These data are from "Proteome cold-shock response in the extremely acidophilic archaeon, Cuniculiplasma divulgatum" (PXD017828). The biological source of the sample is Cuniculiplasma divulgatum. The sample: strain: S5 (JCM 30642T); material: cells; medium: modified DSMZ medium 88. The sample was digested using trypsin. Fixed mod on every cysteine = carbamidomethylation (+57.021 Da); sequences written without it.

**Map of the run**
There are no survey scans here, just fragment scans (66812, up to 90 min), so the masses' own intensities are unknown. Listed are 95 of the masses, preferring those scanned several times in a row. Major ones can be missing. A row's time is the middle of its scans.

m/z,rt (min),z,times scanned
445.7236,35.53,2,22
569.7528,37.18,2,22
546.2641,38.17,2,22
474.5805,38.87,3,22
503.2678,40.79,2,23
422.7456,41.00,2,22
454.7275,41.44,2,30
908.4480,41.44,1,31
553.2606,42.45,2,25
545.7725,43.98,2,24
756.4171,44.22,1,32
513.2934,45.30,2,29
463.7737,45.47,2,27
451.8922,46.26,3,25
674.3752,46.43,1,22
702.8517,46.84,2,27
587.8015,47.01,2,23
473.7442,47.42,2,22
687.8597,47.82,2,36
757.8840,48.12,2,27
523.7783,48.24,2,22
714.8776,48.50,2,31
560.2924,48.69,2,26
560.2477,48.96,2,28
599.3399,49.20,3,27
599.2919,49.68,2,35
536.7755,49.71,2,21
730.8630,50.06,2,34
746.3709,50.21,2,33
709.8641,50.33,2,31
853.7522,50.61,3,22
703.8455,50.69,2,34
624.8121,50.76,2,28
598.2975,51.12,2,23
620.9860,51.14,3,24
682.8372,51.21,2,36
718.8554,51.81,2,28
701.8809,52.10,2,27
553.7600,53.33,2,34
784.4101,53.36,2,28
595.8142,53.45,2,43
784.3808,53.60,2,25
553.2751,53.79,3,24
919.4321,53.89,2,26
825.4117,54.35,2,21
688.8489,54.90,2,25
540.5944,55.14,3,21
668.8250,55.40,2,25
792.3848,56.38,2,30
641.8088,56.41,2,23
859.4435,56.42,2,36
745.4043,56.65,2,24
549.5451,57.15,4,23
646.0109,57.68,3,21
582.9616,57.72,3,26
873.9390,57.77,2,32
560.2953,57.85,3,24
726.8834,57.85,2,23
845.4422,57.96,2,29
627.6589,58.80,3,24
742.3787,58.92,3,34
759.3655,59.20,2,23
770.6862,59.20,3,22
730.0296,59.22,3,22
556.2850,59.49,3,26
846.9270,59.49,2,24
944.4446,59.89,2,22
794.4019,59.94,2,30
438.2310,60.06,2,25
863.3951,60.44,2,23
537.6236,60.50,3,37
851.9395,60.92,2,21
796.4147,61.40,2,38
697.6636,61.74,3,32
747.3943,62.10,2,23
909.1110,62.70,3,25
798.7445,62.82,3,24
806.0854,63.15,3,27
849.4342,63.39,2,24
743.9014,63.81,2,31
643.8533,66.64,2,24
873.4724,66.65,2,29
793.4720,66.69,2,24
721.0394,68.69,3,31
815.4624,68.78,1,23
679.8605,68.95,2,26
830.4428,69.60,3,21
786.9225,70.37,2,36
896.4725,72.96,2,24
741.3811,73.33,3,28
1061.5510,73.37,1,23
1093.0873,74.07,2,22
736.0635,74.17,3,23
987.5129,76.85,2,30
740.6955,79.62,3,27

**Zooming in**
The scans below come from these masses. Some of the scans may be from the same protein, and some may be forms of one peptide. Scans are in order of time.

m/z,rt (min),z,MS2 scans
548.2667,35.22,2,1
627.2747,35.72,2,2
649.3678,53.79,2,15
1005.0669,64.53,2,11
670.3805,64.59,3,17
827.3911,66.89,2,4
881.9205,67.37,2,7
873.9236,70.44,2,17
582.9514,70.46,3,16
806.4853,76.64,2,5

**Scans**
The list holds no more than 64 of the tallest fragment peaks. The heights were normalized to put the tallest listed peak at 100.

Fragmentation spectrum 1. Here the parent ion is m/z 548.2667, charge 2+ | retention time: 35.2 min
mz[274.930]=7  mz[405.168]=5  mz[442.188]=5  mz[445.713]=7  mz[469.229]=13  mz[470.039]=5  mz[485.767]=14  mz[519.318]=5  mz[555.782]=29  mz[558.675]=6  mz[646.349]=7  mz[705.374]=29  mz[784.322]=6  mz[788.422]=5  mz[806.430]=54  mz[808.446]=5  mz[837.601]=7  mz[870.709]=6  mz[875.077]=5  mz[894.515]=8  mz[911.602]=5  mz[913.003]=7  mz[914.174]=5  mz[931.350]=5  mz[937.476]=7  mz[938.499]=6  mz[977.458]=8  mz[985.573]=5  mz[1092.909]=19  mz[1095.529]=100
Peak annotations:
- y5, 519.318
- y7 +GE, 705.374
- y8 +T, 806.430
- y9 +M, 937.476
- y9 2+, 469.229
- y8-H2O, 788.422
- y10-NH3, 977.458
Candidate peptides:
  TGMTGEATTVK	good

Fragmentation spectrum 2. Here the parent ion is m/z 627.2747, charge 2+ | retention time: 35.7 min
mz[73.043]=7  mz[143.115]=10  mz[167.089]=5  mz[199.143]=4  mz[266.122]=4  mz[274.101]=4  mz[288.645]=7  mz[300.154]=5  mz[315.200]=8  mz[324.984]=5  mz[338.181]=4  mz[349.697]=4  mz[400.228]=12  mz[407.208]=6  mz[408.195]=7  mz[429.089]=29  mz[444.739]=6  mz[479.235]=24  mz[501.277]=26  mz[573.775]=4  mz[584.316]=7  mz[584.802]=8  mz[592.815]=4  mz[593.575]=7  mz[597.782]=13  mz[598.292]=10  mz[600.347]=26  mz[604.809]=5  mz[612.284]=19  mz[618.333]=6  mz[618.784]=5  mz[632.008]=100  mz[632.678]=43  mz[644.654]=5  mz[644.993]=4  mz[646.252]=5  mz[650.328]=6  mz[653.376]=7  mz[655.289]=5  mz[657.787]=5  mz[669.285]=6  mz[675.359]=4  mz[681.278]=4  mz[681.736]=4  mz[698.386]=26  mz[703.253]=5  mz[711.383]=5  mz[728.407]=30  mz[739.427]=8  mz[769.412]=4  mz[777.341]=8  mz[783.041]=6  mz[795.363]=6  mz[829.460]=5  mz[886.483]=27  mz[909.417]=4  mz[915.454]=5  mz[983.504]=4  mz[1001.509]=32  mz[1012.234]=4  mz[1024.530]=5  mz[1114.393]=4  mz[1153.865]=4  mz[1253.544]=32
Peak annotations:
- y5, 669.285
- p, 1253.544
Candidate peptides:
  ENNQVDDYTR	tentative

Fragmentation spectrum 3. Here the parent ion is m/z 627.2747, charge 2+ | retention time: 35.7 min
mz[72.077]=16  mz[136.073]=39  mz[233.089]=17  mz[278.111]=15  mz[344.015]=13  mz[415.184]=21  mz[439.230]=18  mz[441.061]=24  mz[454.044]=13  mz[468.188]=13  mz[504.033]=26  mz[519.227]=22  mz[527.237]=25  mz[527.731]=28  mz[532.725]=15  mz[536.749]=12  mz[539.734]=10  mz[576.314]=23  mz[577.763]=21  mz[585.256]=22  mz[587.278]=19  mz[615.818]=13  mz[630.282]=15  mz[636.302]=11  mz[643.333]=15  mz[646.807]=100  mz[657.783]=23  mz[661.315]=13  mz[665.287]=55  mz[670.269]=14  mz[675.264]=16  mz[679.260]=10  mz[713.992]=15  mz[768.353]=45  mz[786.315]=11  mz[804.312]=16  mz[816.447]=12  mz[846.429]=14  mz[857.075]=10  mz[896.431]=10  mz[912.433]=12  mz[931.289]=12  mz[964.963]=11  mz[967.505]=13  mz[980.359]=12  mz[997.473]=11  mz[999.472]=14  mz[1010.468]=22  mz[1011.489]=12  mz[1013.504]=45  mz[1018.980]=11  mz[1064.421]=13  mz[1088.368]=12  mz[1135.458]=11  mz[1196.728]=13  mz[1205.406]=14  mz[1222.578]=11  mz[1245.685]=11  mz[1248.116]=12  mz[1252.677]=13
Peak annotations:
- y3 +YTR, 439.230
- y6 +VDD, 768.353
- y8 +NQ, 1010.468
- b5, 585.256
- b4-H2O, 468.188
- imm. Y, 136.073
Candidate peptides:
  ENNQVDDYTR	good

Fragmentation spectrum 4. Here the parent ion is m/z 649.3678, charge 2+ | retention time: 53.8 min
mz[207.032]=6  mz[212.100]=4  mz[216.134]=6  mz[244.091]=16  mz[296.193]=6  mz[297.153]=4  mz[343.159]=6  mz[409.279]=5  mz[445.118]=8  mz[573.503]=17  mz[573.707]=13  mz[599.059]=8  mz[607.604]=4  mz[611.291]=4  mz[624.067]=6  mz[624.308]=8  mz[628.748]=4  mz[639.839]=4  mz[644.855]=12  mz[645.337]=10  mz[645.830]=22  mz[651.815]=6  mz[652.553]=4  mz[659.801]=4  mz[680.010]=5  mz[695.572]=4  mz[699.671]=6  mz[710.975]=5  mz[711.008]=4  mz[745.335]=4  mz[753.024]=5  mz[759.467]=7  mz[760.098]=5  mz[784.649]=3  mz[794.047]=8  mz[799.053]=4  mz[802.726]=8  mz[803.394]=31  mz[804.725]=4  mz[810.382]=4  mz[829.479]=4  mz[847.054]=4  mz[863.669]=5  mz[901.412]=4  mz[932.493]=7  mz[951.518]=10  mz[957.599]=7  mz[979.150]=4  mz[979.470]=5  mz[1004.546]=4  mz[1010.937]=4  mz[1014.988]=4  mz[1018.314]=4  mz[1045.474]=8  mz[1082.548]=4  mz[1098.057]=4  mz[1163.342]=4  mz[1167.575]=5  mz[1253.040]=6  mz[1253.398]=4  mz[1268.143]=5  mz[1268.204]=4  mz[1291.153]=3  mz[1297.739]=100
Peak annotations:
- y7, 759.467
- b2 +EN, 244.091
- b3 +V, 343.159
- p, 1297.739
Candidate peptides:
  ENVPVVIITADK	good

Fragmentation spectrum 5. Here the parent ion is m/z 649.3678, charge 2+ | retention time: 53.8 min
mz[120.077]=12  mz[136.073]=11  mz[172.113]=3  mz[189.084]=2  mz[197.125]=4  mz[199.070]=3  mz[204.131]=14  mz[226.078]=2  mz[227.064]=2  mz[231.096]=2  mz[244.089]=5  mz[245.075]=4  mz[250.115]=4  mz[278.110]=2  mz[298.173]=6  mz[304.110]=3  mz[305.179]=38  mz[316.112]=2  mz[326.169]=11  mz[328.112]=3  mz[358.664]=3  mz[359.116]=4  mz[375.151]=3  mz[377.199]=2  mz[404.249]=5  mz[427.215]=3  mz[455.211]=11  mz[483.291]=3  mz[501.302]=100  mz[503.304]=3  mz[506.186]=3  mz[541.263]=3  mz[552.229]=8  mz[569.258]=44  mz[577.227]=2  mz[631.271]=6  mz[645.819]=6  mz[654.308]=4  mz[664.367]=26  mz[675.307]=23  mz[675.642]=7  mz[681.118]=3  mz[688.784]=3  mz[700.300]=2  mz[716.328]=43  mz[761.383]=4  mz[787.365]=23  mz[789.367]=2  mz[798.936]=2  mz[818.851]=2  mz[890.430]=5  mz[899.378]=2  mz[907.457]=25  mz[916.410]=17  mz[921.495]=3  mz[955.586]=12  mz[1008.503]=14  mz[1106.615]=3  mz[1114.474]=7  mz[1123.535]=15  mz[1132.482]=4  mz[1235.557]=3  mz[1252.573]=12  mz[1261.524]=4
Peak annotations:
- y9, 955.586
- b2 +EN, 244.089
- b2-H2O, 226.078
- b2-NH3, 227.064
Candidate peptides:
  ENVPVVIITADK	tentative

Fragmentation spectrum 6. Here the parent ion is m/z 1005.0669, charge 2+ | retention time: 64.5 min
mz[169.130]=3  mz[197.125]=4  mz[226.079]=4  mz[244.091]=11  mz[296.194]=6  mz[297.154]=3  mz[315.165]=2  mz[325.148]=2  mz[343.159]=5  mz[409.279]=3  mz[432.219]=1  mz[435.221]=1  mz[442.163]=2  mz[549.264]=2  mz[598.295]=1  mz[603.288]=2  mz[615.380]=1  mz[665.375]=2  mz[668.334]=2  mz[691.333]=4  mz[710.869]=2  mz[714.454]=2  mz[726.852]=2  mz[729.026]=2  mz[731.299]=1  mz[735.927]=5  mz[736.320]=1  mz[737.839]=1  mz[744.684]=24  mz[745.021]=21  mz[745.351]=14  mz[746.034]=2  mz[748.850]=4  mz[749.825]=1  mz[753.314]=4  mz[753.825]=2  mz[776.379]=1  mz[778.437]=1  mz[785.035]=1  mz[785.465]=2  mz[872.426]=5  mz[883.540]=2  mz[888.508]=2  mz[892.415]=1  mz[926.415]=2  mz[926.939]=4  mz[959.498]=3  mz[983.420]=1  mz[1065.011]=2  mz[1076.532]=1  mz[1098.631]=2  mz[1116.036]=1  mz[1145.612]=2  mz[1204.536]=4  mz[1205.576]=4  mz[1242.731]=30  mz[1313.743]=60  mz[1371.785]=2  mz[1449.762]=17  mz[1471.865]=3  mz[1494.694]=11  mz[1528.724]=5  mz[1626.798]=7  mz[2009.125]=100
Peak annotations:
- y5, 615.380
- y10, 1145.612
- y12 +II, 1371.785
- y13 2+ +V, 735.927
- y14 2+ +V, 785.465
- y16 2+ +VP, 883.540
- b2 +EN, 244.091
- b3 +V, 343.159
- b2-H2O, 226.079
- b3-H2O, 325.148
- a3, 315.165
- p, 2009.125
Candidate peptides:
  ENVPVVIITADKDLNQIK	good

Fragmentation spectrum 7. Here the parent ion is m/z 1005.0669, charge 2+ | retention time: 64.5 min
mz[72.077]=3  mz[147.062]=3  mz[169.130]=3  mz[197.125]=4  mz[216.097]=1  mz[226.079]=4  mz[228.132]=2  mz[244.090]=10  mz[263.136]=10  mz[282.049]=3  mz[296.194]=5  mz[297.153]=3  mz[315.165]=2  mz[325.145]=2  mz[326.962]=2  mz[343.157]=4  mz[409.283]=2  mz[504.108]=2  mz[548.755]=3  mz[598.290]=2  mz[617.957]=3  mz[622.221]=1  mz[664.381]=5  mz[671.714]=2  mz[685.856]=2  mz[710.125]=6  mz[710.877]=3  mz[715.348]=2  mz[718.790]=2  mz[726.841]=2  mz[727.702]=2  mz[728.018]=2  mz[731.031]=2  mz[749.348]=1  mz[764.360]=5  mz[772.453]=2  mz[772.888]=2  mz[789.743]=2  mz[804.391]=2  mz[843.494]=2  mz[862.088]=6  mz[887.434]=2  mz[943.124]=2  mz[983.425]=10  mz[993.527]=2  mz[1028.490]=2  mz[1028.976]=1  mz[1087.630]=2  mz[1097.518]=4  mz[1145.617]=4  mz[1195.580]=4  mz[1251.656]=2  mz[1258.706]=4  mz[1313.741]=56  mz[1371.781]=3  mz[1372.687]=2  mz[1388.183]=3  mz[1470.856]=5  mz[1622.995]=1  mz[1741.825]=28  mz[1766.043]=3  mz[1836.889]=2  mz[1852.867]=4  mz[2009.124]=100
Same precursor as scan 6 and at about the same time. Shared peaks include scan 6's b2, b3, y10 and y12.
Peak annotations:
- y10, 1145.617
- y11 +I, 1258.706
- y12 +I, 1371.781
- y13 +V, 1470.856
- y16 +VPV, 1766.043
- b2 +EN, 244.090
- b3 +V, 343.157
- b2-H2O, 226.079
- b3-H2O, 325.145
- a2, 216.097
- a3, 315.165
- p, 2009.124
Candidate peptides:
  ENVPVVIITADKDLNQIK	good

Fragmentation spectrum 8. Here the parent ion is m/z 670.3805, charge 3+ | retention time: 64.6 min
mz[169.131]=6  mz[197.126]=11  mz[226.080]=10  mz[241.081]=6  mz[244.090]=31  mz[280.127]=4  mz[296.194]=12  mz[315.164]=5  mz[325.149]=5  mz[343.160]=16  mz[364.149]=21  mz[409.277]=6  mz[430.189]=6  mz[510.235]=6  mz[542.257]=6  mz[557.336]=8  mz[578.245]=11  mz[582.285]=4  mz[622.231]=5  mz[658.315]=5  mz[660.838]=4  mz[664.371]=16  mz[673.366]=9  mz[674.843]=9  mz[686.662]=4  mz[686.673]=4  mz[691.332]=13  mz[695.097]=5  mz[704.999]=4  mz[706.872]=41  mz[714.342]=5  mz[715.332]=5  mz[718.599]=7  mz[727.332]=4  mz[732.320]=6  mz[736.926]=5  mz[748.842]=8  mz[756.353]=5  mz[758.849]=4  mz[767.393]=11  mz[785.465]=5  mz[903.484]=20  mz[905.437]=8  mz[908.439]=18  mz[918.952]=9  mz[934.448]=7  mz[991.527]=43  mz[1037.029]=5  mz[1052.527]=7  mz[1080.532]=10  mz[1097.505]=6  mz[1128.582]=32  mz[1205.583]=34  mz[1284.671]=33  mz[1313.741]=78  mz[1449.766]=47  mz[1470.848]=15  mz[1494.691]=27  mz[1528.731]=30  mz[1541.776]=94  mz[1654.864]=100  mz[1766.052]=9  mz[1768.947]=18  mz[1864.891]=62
Same neutral mass as scan 6, at another charge and at about the same time. Shared peaks include scan 6's b2, b3 and y14 2+.
Peak annotations:
- y13, 1470.848
- y14 2+ +V, 785.465
- y16 +VP, 1766.052
- b2 +EN, 244.090
- b3 +V, 343.160
- y10-NH3, 1128.582
- b2-H2O, 226.080
- b3-H2O, 325.149
- a3, 315.164
- p-H2O 3+, 664.371
Candidate peptides:
  ENVPVVIITADKDLNQIK	tentative

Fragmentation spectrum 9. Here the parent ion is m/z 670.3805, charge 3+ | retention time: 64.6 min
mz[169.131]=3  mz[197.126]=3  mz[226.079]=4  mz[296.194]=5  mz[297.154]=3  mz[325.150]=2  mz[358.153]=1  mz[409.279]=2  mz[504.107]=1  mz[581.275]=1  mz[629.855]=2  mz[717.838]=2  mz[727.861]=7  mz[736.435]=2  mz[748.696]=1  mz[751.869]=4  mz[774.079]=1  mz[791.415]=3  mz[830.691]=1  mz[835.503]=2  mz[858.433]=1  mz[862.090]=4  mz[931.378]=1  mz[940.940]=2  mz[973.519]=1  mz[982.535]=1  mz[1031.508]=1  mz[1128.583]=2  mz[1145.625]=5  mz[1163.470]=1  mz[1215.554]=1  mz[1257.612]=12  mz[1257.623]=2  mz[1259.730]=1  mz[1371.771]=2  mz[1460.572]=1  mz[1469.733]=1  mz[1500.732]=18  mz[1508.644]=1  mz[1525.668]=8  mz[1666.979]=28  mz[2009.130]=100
Peak annotations:
- y8, 973.519
- y10 +TA, 1145.625
- y11 2+ +I, 629.855
- y12 +I, 1371.771
- y15 +PVV, 1666.979
- y10-NH3, 1128.583
- b2-H2O, 226.079
- b3-H2O, 325.150
- p, 2009.130
Candidate peptides:
  ENVPVVIITADKDLNQIK	good

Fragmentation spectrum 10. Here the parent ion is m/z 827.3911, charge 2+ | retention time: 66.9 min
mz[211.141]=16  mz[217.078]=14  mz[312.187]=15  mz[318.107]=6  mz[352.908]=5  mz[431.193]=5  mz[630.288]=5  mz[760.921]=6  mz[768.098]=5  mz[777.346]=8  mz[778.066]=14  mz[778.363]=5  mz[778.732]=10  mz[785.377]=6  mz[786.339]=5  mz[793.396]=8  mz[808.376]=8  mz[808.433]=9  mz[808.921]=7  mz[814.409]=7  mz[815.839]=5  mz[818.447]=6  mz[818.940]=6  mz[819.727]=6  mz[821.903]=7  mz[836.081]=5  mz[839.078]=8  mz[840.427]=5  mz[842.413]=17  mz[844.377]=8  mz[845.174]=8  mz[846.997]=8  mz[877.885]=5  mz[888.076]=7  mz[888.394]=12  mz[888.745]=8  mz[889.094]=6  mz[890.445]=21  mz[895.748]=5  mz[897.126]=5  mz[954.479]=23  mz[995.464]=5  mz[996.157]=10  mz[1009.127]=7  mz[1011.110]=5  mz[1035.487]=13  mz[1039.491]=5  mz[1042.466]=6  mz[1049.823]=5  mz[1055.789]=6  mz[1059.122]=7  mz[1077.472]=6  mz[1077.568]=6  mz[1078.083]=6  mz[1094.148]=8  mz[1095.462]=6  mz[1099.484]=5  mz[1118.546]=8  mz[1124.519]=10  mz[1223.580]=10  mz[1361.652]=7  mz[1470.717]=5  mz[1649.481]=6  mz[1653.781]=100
Peak annotations:
- y8, 995.464
- y9 +E, 1124.519
- y10 +V, 1223.580
- b3 +MAD, 318.107
- b4 +I, 431.193
- y5-NH3, 630.288
Candidate peptides:
  MADIVENFSEELEK	good

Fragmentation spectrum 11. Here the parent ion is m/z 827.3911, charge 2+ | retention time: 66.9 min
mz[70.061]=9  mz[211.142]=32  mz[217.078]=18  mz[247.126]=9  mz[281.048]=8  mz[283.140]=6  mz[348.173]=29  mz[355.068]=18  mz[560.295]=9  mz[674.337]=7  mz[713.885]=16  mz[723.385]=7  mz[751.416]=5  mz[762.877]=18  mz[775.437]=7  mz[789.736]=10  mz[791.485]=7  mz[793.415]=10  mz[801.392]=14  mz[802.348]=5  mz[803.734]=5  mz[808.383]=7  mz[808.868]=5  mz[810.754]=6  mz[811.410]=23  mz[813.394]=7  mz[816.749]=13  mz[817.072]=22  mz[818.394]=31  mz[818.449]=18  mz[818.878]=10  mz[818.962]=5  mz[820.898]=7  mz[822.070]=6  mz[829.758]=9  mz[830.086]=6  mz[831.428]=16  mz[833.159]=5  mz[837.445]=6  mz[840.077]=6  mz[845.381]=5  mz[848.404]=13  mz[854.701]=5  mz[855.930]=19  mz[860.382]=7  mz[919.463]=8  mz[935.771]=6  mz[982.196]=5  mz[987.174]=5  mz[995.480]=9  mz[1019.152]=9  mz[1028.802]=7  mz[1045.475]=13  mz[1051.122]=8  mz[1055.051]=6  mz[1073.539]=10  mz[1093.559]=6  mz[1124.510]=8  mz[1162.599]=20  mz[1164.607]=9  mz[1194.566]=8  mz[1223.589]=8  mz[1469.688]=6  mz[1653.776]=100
The same precursor as scan 10 and at about the same time. Recurring here: scan 10's y8, y9 and y10.
Peak annotations:
- y8, 995.480
- y9 +E, 1124.510
- y10 +V, 1223.589
- p-H2O 2+, 818.394
- p-NH3 2+, 818.878
- p, 1653.776
Candidate peptides:
  MADIVENFSEELEK	tentative

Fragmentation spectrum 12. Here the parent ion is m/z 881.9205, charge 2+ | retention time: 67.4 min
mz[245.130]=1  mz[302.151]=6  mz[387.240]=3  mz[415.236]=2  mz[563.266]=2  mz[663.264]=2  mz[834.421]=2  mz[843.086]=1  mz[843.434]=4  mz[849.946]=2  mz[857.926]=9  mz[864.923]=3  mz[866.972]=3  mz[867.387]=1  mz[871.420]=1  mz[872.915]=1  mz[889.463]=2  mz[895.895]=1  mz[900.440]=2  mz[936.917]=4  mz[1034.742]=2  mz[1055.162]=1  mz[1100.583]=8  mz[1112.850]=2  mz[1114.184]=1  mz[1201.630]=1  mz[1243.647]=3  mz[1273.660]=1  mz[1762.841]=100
Peak annotations:
- y10, 1100.583
- y11 +T, 1201.630
- b6, 663.264
- p-H2O 2+, 872.915
- p, 1762.841
Candidate peptides:
  M[Oxidation]LDDATPAEVVELMGR	tentative

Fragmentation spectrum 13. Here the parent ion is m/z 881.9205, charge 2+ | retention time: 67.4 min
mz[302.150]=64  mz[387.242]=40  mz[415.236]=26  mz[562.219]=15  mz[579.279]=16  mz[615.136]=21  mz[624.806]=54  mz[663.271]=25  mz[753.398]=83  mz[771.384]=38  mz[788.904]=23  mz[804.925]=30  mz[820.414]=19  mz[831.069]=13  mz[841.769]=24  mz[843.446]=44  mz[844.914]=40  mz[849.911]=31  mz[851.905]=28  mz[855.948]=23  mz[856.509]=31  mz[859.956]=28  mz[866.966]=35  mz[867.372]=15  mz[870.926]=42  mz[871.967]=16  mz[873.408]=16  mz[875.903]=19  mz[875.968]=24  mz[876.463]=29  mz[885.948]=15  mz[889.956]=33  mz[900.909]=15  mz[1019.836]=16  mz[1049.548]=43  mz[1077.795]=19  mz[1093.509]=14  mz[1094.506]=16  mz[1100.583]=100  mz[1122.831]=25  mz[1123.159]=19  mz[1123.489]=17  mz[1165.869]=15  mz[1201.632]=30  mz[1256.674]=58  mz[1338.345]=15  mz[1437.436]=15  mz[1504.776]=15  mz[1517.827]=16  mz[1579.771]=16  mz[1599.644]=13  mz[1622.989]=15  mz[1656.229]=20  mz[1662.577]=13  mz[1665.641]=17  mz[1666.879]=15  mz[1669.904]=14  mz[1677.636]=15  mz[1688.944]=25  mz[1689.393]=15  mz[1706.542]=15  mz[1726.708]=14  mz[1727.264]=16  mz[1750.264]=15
Peak annotations:
- y10, 1100.583
- y11 +T, 1201.632
- b5, 562.219
- b6 +T, 663.271
- p-NH3 2+, 873.408
Candidate peptides:
  M[Oxidation]LDDATPAEVVELMGR	tentative

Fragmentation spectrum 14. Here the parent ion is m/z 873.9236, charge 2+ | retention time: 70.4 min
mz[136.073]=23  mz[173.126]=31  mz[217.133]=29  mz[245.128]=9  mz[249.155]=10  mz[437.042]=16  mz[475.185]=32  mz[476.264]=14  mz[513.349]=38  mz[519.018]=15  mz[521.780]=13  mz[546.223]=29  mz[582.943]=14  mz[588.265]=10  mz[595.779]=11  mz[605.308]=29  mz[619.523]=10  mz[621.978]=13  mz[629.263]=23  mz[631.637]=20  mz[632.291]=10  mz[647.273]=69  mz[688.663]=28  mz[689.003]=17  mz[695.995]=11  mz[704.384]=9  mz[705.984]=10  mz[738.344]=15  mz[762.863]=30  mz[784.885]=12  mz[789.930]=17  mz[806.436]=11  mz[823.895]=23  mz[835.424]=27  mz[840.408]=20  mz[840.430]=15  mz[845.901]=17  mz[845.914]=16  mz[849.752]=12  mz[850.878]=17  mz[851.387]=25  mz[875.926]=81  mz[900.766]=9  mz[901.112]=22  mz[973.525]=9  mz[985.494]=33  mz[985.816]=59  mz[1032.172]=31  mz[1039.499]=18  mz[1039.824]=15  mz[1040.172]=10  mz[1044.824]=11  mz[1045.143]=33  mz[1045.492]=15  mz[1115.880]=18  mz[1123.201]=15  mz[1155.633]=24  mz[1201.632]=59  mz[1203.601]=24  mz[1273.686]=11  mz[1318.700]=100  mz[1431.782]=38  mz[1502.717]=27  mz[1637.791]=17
Peak annotations:
- y4, 476.264
- y5 +E, 605.308
- y6 +V, 704.384
- y11, 1201.632
- y14 +DDA, 1502.717
- b2 +ML, 245.128
- b4 +DD, 475.185
- b5 +A, 546.223
- b6 +T, 647.273
- b6-H2O, 629.263
- a2, 217.133
Candidate peptides:
  MLDDATPAEVVELMGR	good

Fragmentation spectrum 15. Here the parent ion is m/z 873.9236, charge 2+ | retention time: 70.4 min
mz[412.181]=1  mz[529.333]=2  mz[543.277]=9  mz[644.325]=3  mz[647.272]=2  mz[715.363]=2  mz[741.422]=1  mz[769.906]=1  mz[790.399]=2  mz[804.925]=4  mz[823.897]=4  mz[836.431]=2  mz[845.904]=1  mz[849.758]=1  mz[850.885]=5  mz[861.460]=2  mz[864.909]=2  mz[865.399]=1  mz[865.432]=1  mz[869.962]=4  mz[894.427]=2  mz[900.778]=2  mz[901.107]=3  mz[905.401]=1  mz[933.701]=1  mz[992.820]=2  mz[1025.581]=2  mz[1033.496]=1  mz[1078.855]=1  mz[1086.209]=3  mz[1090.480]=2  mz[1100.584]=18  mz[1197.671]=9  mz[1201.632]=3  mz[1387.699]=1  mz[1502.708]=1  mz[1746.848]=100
Peak annotations:
- y10, 1100.584
- y11 +T, 1201.632
- y13 +DA, 1387.699
- b6, 647.272
- p, 1746.848
Candidate peptides:
  MLDDATPAEVVELMGR	good

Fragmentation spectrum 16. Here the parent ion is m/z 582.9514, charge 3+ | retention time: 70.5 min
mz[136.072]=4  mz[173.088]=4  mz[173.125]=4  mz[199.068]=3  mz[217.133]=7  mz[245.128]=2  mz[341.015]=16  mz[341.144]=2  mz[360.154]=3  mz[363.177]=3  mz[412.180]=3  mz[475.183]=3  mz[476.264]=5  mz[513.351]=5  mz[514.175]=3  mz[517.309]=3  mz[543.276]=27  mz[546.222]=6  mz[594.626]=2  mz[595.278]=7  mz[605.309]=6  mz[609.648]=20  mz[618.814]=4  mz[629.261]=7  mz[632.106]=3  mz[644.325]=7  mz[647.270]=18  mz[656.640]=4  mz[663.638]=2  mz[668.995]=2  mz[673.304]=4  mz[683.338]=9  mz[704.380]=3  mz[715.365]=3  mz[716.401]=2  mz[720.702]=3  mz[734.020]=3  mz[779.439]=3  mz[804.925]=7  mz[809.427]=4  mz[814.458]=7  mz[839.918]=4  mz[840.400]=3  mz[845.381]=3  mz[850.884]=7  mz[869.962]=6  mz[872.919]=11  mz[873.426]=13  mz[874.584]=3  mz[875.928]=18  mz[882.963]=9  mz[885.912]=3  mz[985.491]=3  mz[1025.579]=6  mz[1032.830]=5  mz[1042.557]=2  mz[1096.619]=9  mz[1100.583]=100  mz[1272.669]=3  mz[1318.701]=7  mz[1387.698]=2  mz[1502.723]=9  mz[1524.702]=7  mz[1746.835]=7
The same neutral mass as scan 14, at another charge and at about the same time. Shared peaks include scan 14's b2, b4, b5, b6, y4, y5, y6 and y14.
Peak annotations:
- y3 +MGR, 363.177
- y4 +L, 476.264
- y5 +E, 605.309
- y6 +V, 704.380
- y10, 1100.583
- y12 +AT, 1272.669
- y13 +D, 1387.698
- y14 +D, 1502.723
- b2 +ML, 245.128
- b3 +D, 360.154
- b4 +D, 475.183
- b5 +A, 546.222
- b6 +T, 647.270
- b6-H2O, 629.261
- a2, 217.133
- p, 1746.835
Candidate peptides:
  MLDDATPAEVVELMGR	firm

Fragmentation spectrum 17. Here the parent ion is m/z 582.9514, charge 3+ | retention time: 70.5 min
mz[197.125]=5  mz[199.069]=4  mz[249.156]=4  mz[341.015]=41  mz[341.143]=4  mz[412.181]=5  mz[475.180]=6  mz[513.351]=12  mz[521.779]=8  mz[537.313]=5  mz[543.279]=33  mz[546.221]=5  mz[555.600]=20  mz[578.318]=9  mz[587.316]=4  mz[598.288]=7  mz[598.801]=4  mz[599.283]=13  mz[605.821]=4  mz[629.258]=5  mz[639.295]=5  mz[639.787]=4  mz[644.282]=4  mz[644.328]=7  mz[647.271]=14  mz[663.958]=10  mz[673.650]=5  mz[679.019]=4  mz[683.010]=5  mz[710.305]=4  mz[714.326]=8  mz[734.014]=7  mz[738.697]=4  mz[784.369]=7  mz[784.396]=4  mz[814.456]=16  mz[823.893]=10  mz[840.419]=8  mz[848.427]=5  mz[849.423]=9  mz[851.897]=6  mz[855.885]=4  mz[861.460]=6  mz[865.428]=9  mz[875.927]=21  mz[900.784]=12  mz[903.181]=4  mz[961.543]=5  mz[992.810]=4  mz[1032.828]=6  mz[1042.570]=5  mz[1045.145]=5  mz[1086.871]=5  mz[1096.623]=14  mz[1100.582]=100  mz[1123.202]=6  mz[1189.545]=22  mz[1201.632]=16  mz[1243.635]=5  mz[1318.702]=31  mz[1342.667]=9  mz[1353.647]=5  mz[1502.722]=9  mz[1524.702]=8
The same precursor as scan 16 and at about the same time. The peaks in common include scan 16's b4, b5, b6, y10 and y14.
Peak annotations:
- y10, 1100.582
- y11 +T, 1201.632
- y14 +DDA, 1502.722
- b4, 475.180
- b5 +A, 546.221
- b6 +T, 647.271
- b6-H2O, 629.258
Candidate peptides:
  MLDDATPAEVVELMGR	good

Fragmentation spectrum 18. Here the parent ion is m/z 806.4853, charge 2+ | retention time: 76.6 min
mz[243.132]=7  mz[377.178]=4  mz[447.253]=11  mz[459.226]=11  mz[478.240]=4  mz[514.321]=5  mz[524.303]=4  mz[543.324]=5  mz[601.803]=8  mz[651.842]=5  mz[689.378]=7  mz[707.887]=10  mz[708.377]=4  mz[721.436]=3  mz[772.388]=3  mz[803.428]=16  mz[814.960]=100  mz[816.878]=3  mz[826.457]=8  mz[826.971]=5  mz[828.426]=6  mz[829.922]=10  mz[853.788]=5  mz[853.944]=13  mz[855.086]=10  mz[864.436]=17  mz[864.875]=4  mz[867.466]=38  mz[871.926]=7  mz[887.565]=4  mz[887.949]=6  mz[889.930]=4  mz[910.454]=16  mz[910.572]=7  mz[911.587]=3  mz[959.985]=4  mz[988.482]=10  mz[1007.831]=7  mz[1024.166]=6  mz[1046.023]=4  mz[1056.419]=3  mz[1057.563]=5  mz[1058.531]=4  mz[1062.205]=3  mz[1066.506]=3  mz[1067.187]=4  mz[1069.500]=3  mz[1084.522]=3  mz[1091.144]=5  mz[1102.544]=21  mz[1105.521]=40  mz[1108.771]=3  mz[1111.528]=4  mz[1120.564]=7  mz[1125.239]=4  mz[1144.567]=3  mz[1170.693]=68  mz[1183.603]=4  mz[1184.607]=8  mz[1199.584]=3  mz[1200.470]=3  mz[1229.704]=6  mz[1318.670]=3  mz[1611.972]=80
Peak annotations:
- y8, 887.565
- y11 +DNI, 1229.704
- y13 2+ +VI, 721.436
- p, 1611.972
Candidate peptides:
  AVVIDNISNLSLLLK	tentative

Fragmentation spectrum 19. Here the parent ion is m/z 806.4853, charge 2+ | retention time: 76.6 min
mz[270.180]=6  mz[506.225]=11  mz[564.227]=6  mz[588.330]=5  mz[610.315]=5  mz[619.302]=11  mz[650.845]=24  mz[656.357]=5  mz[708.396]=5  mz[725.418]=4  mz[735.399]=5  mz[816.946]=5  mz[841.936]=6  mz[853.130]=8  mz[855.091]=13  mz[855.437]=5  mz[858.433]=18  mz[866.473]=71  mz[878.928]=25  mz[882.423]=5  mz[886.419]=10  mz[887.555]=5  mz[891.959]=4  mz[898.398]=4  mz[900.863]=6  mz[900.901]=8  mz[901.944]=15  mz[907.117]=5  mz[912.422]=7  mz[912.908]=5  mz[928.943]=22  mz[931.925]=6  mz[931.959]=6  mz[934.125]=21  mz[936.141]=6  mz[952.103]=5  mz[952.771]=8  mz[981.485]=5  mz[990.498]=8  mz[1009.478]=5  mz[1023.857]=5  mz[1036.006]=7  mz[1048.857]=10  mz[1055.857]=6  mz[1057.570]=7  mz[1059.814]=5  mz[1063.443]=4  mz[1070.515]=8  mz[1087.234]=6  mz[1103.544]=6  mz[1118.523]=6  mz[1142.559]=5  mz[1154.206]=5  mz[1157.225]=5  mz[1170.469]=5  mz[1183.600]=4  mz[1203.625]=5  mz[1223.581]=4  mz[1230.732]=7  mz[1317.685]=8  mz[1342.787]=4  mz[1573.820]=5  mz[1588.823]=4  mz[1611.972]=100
Peak annotations:
- y8, 887.555
- y12, 1342.787
- b3 +AVV, 270.180
- b7, 725.418
- b7-NH3, 708.396
- p, 1611.972
Candidate peptides:
  AVVIDNISNLSLLLK	tentative

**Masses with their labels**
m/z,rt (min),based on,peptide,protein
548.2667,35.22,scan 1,TGMTGEATTVK,rps28e
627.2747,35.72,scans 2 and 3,ENNQVDDYTR,HTH-type transcriptional regulator SarZ (A0A1N5VH67)
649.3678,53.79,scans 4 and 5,ENVPVVIITADK,KaiC family protein (A0A1N5WW05)
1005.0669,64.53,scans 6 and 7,ENVPVVIITADKDLNQIK,KaiC family protein (A0A1N5WW05)
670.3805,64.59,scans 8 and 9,ENVPVVIITADKDLNQIK,KaiC family protein (A0A1N5WW05)
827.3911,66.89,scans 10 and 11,MADIVENFSEELEK,HTH-type transcriptional regulator SarZ (A0A1N5VH67)
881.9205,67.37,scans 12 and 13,M[Oxidation]LDDATPAEVVELMGR (uncertain),"rps28e, if the peptide is right"
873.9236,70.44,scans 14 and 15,MLDDATPAEVVELMGR,rps28e
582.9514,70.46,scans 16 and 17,MLDDATPAEVVELMGR,rps28e
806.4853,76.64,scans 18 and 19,AVVIDNISNLSLLLK (uncertain),"KaiC family protein (A0A1N5WW05), if the peptide is right"

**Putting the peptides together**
- Scans 1, 14, 15, 16 and 17: 2 peptides of Small ribosomal subunit protein eS28 (rps28e, A0A1N5VET0). These scans cover residues 1-27 of its 69 residues. Scans 12 and 13 may belong here too.
- Scans 3 and 10: 2 peptides of HTH-type transcriptional regulator SarZ (CPM_1368, A0A1N5VH67). These scans cover residues 4-13 and 134-147 of its 153 residues. Scans 2 and 11 may belong here too.
- Scans 4, 6, 7 and 9: 2 peptides of KaiC family protein (CPM_1947, A0A1N5WW05). These scans cover residues 121-138 of its 317 residues. Scans 5, 8, 18 and 19 may belong here too.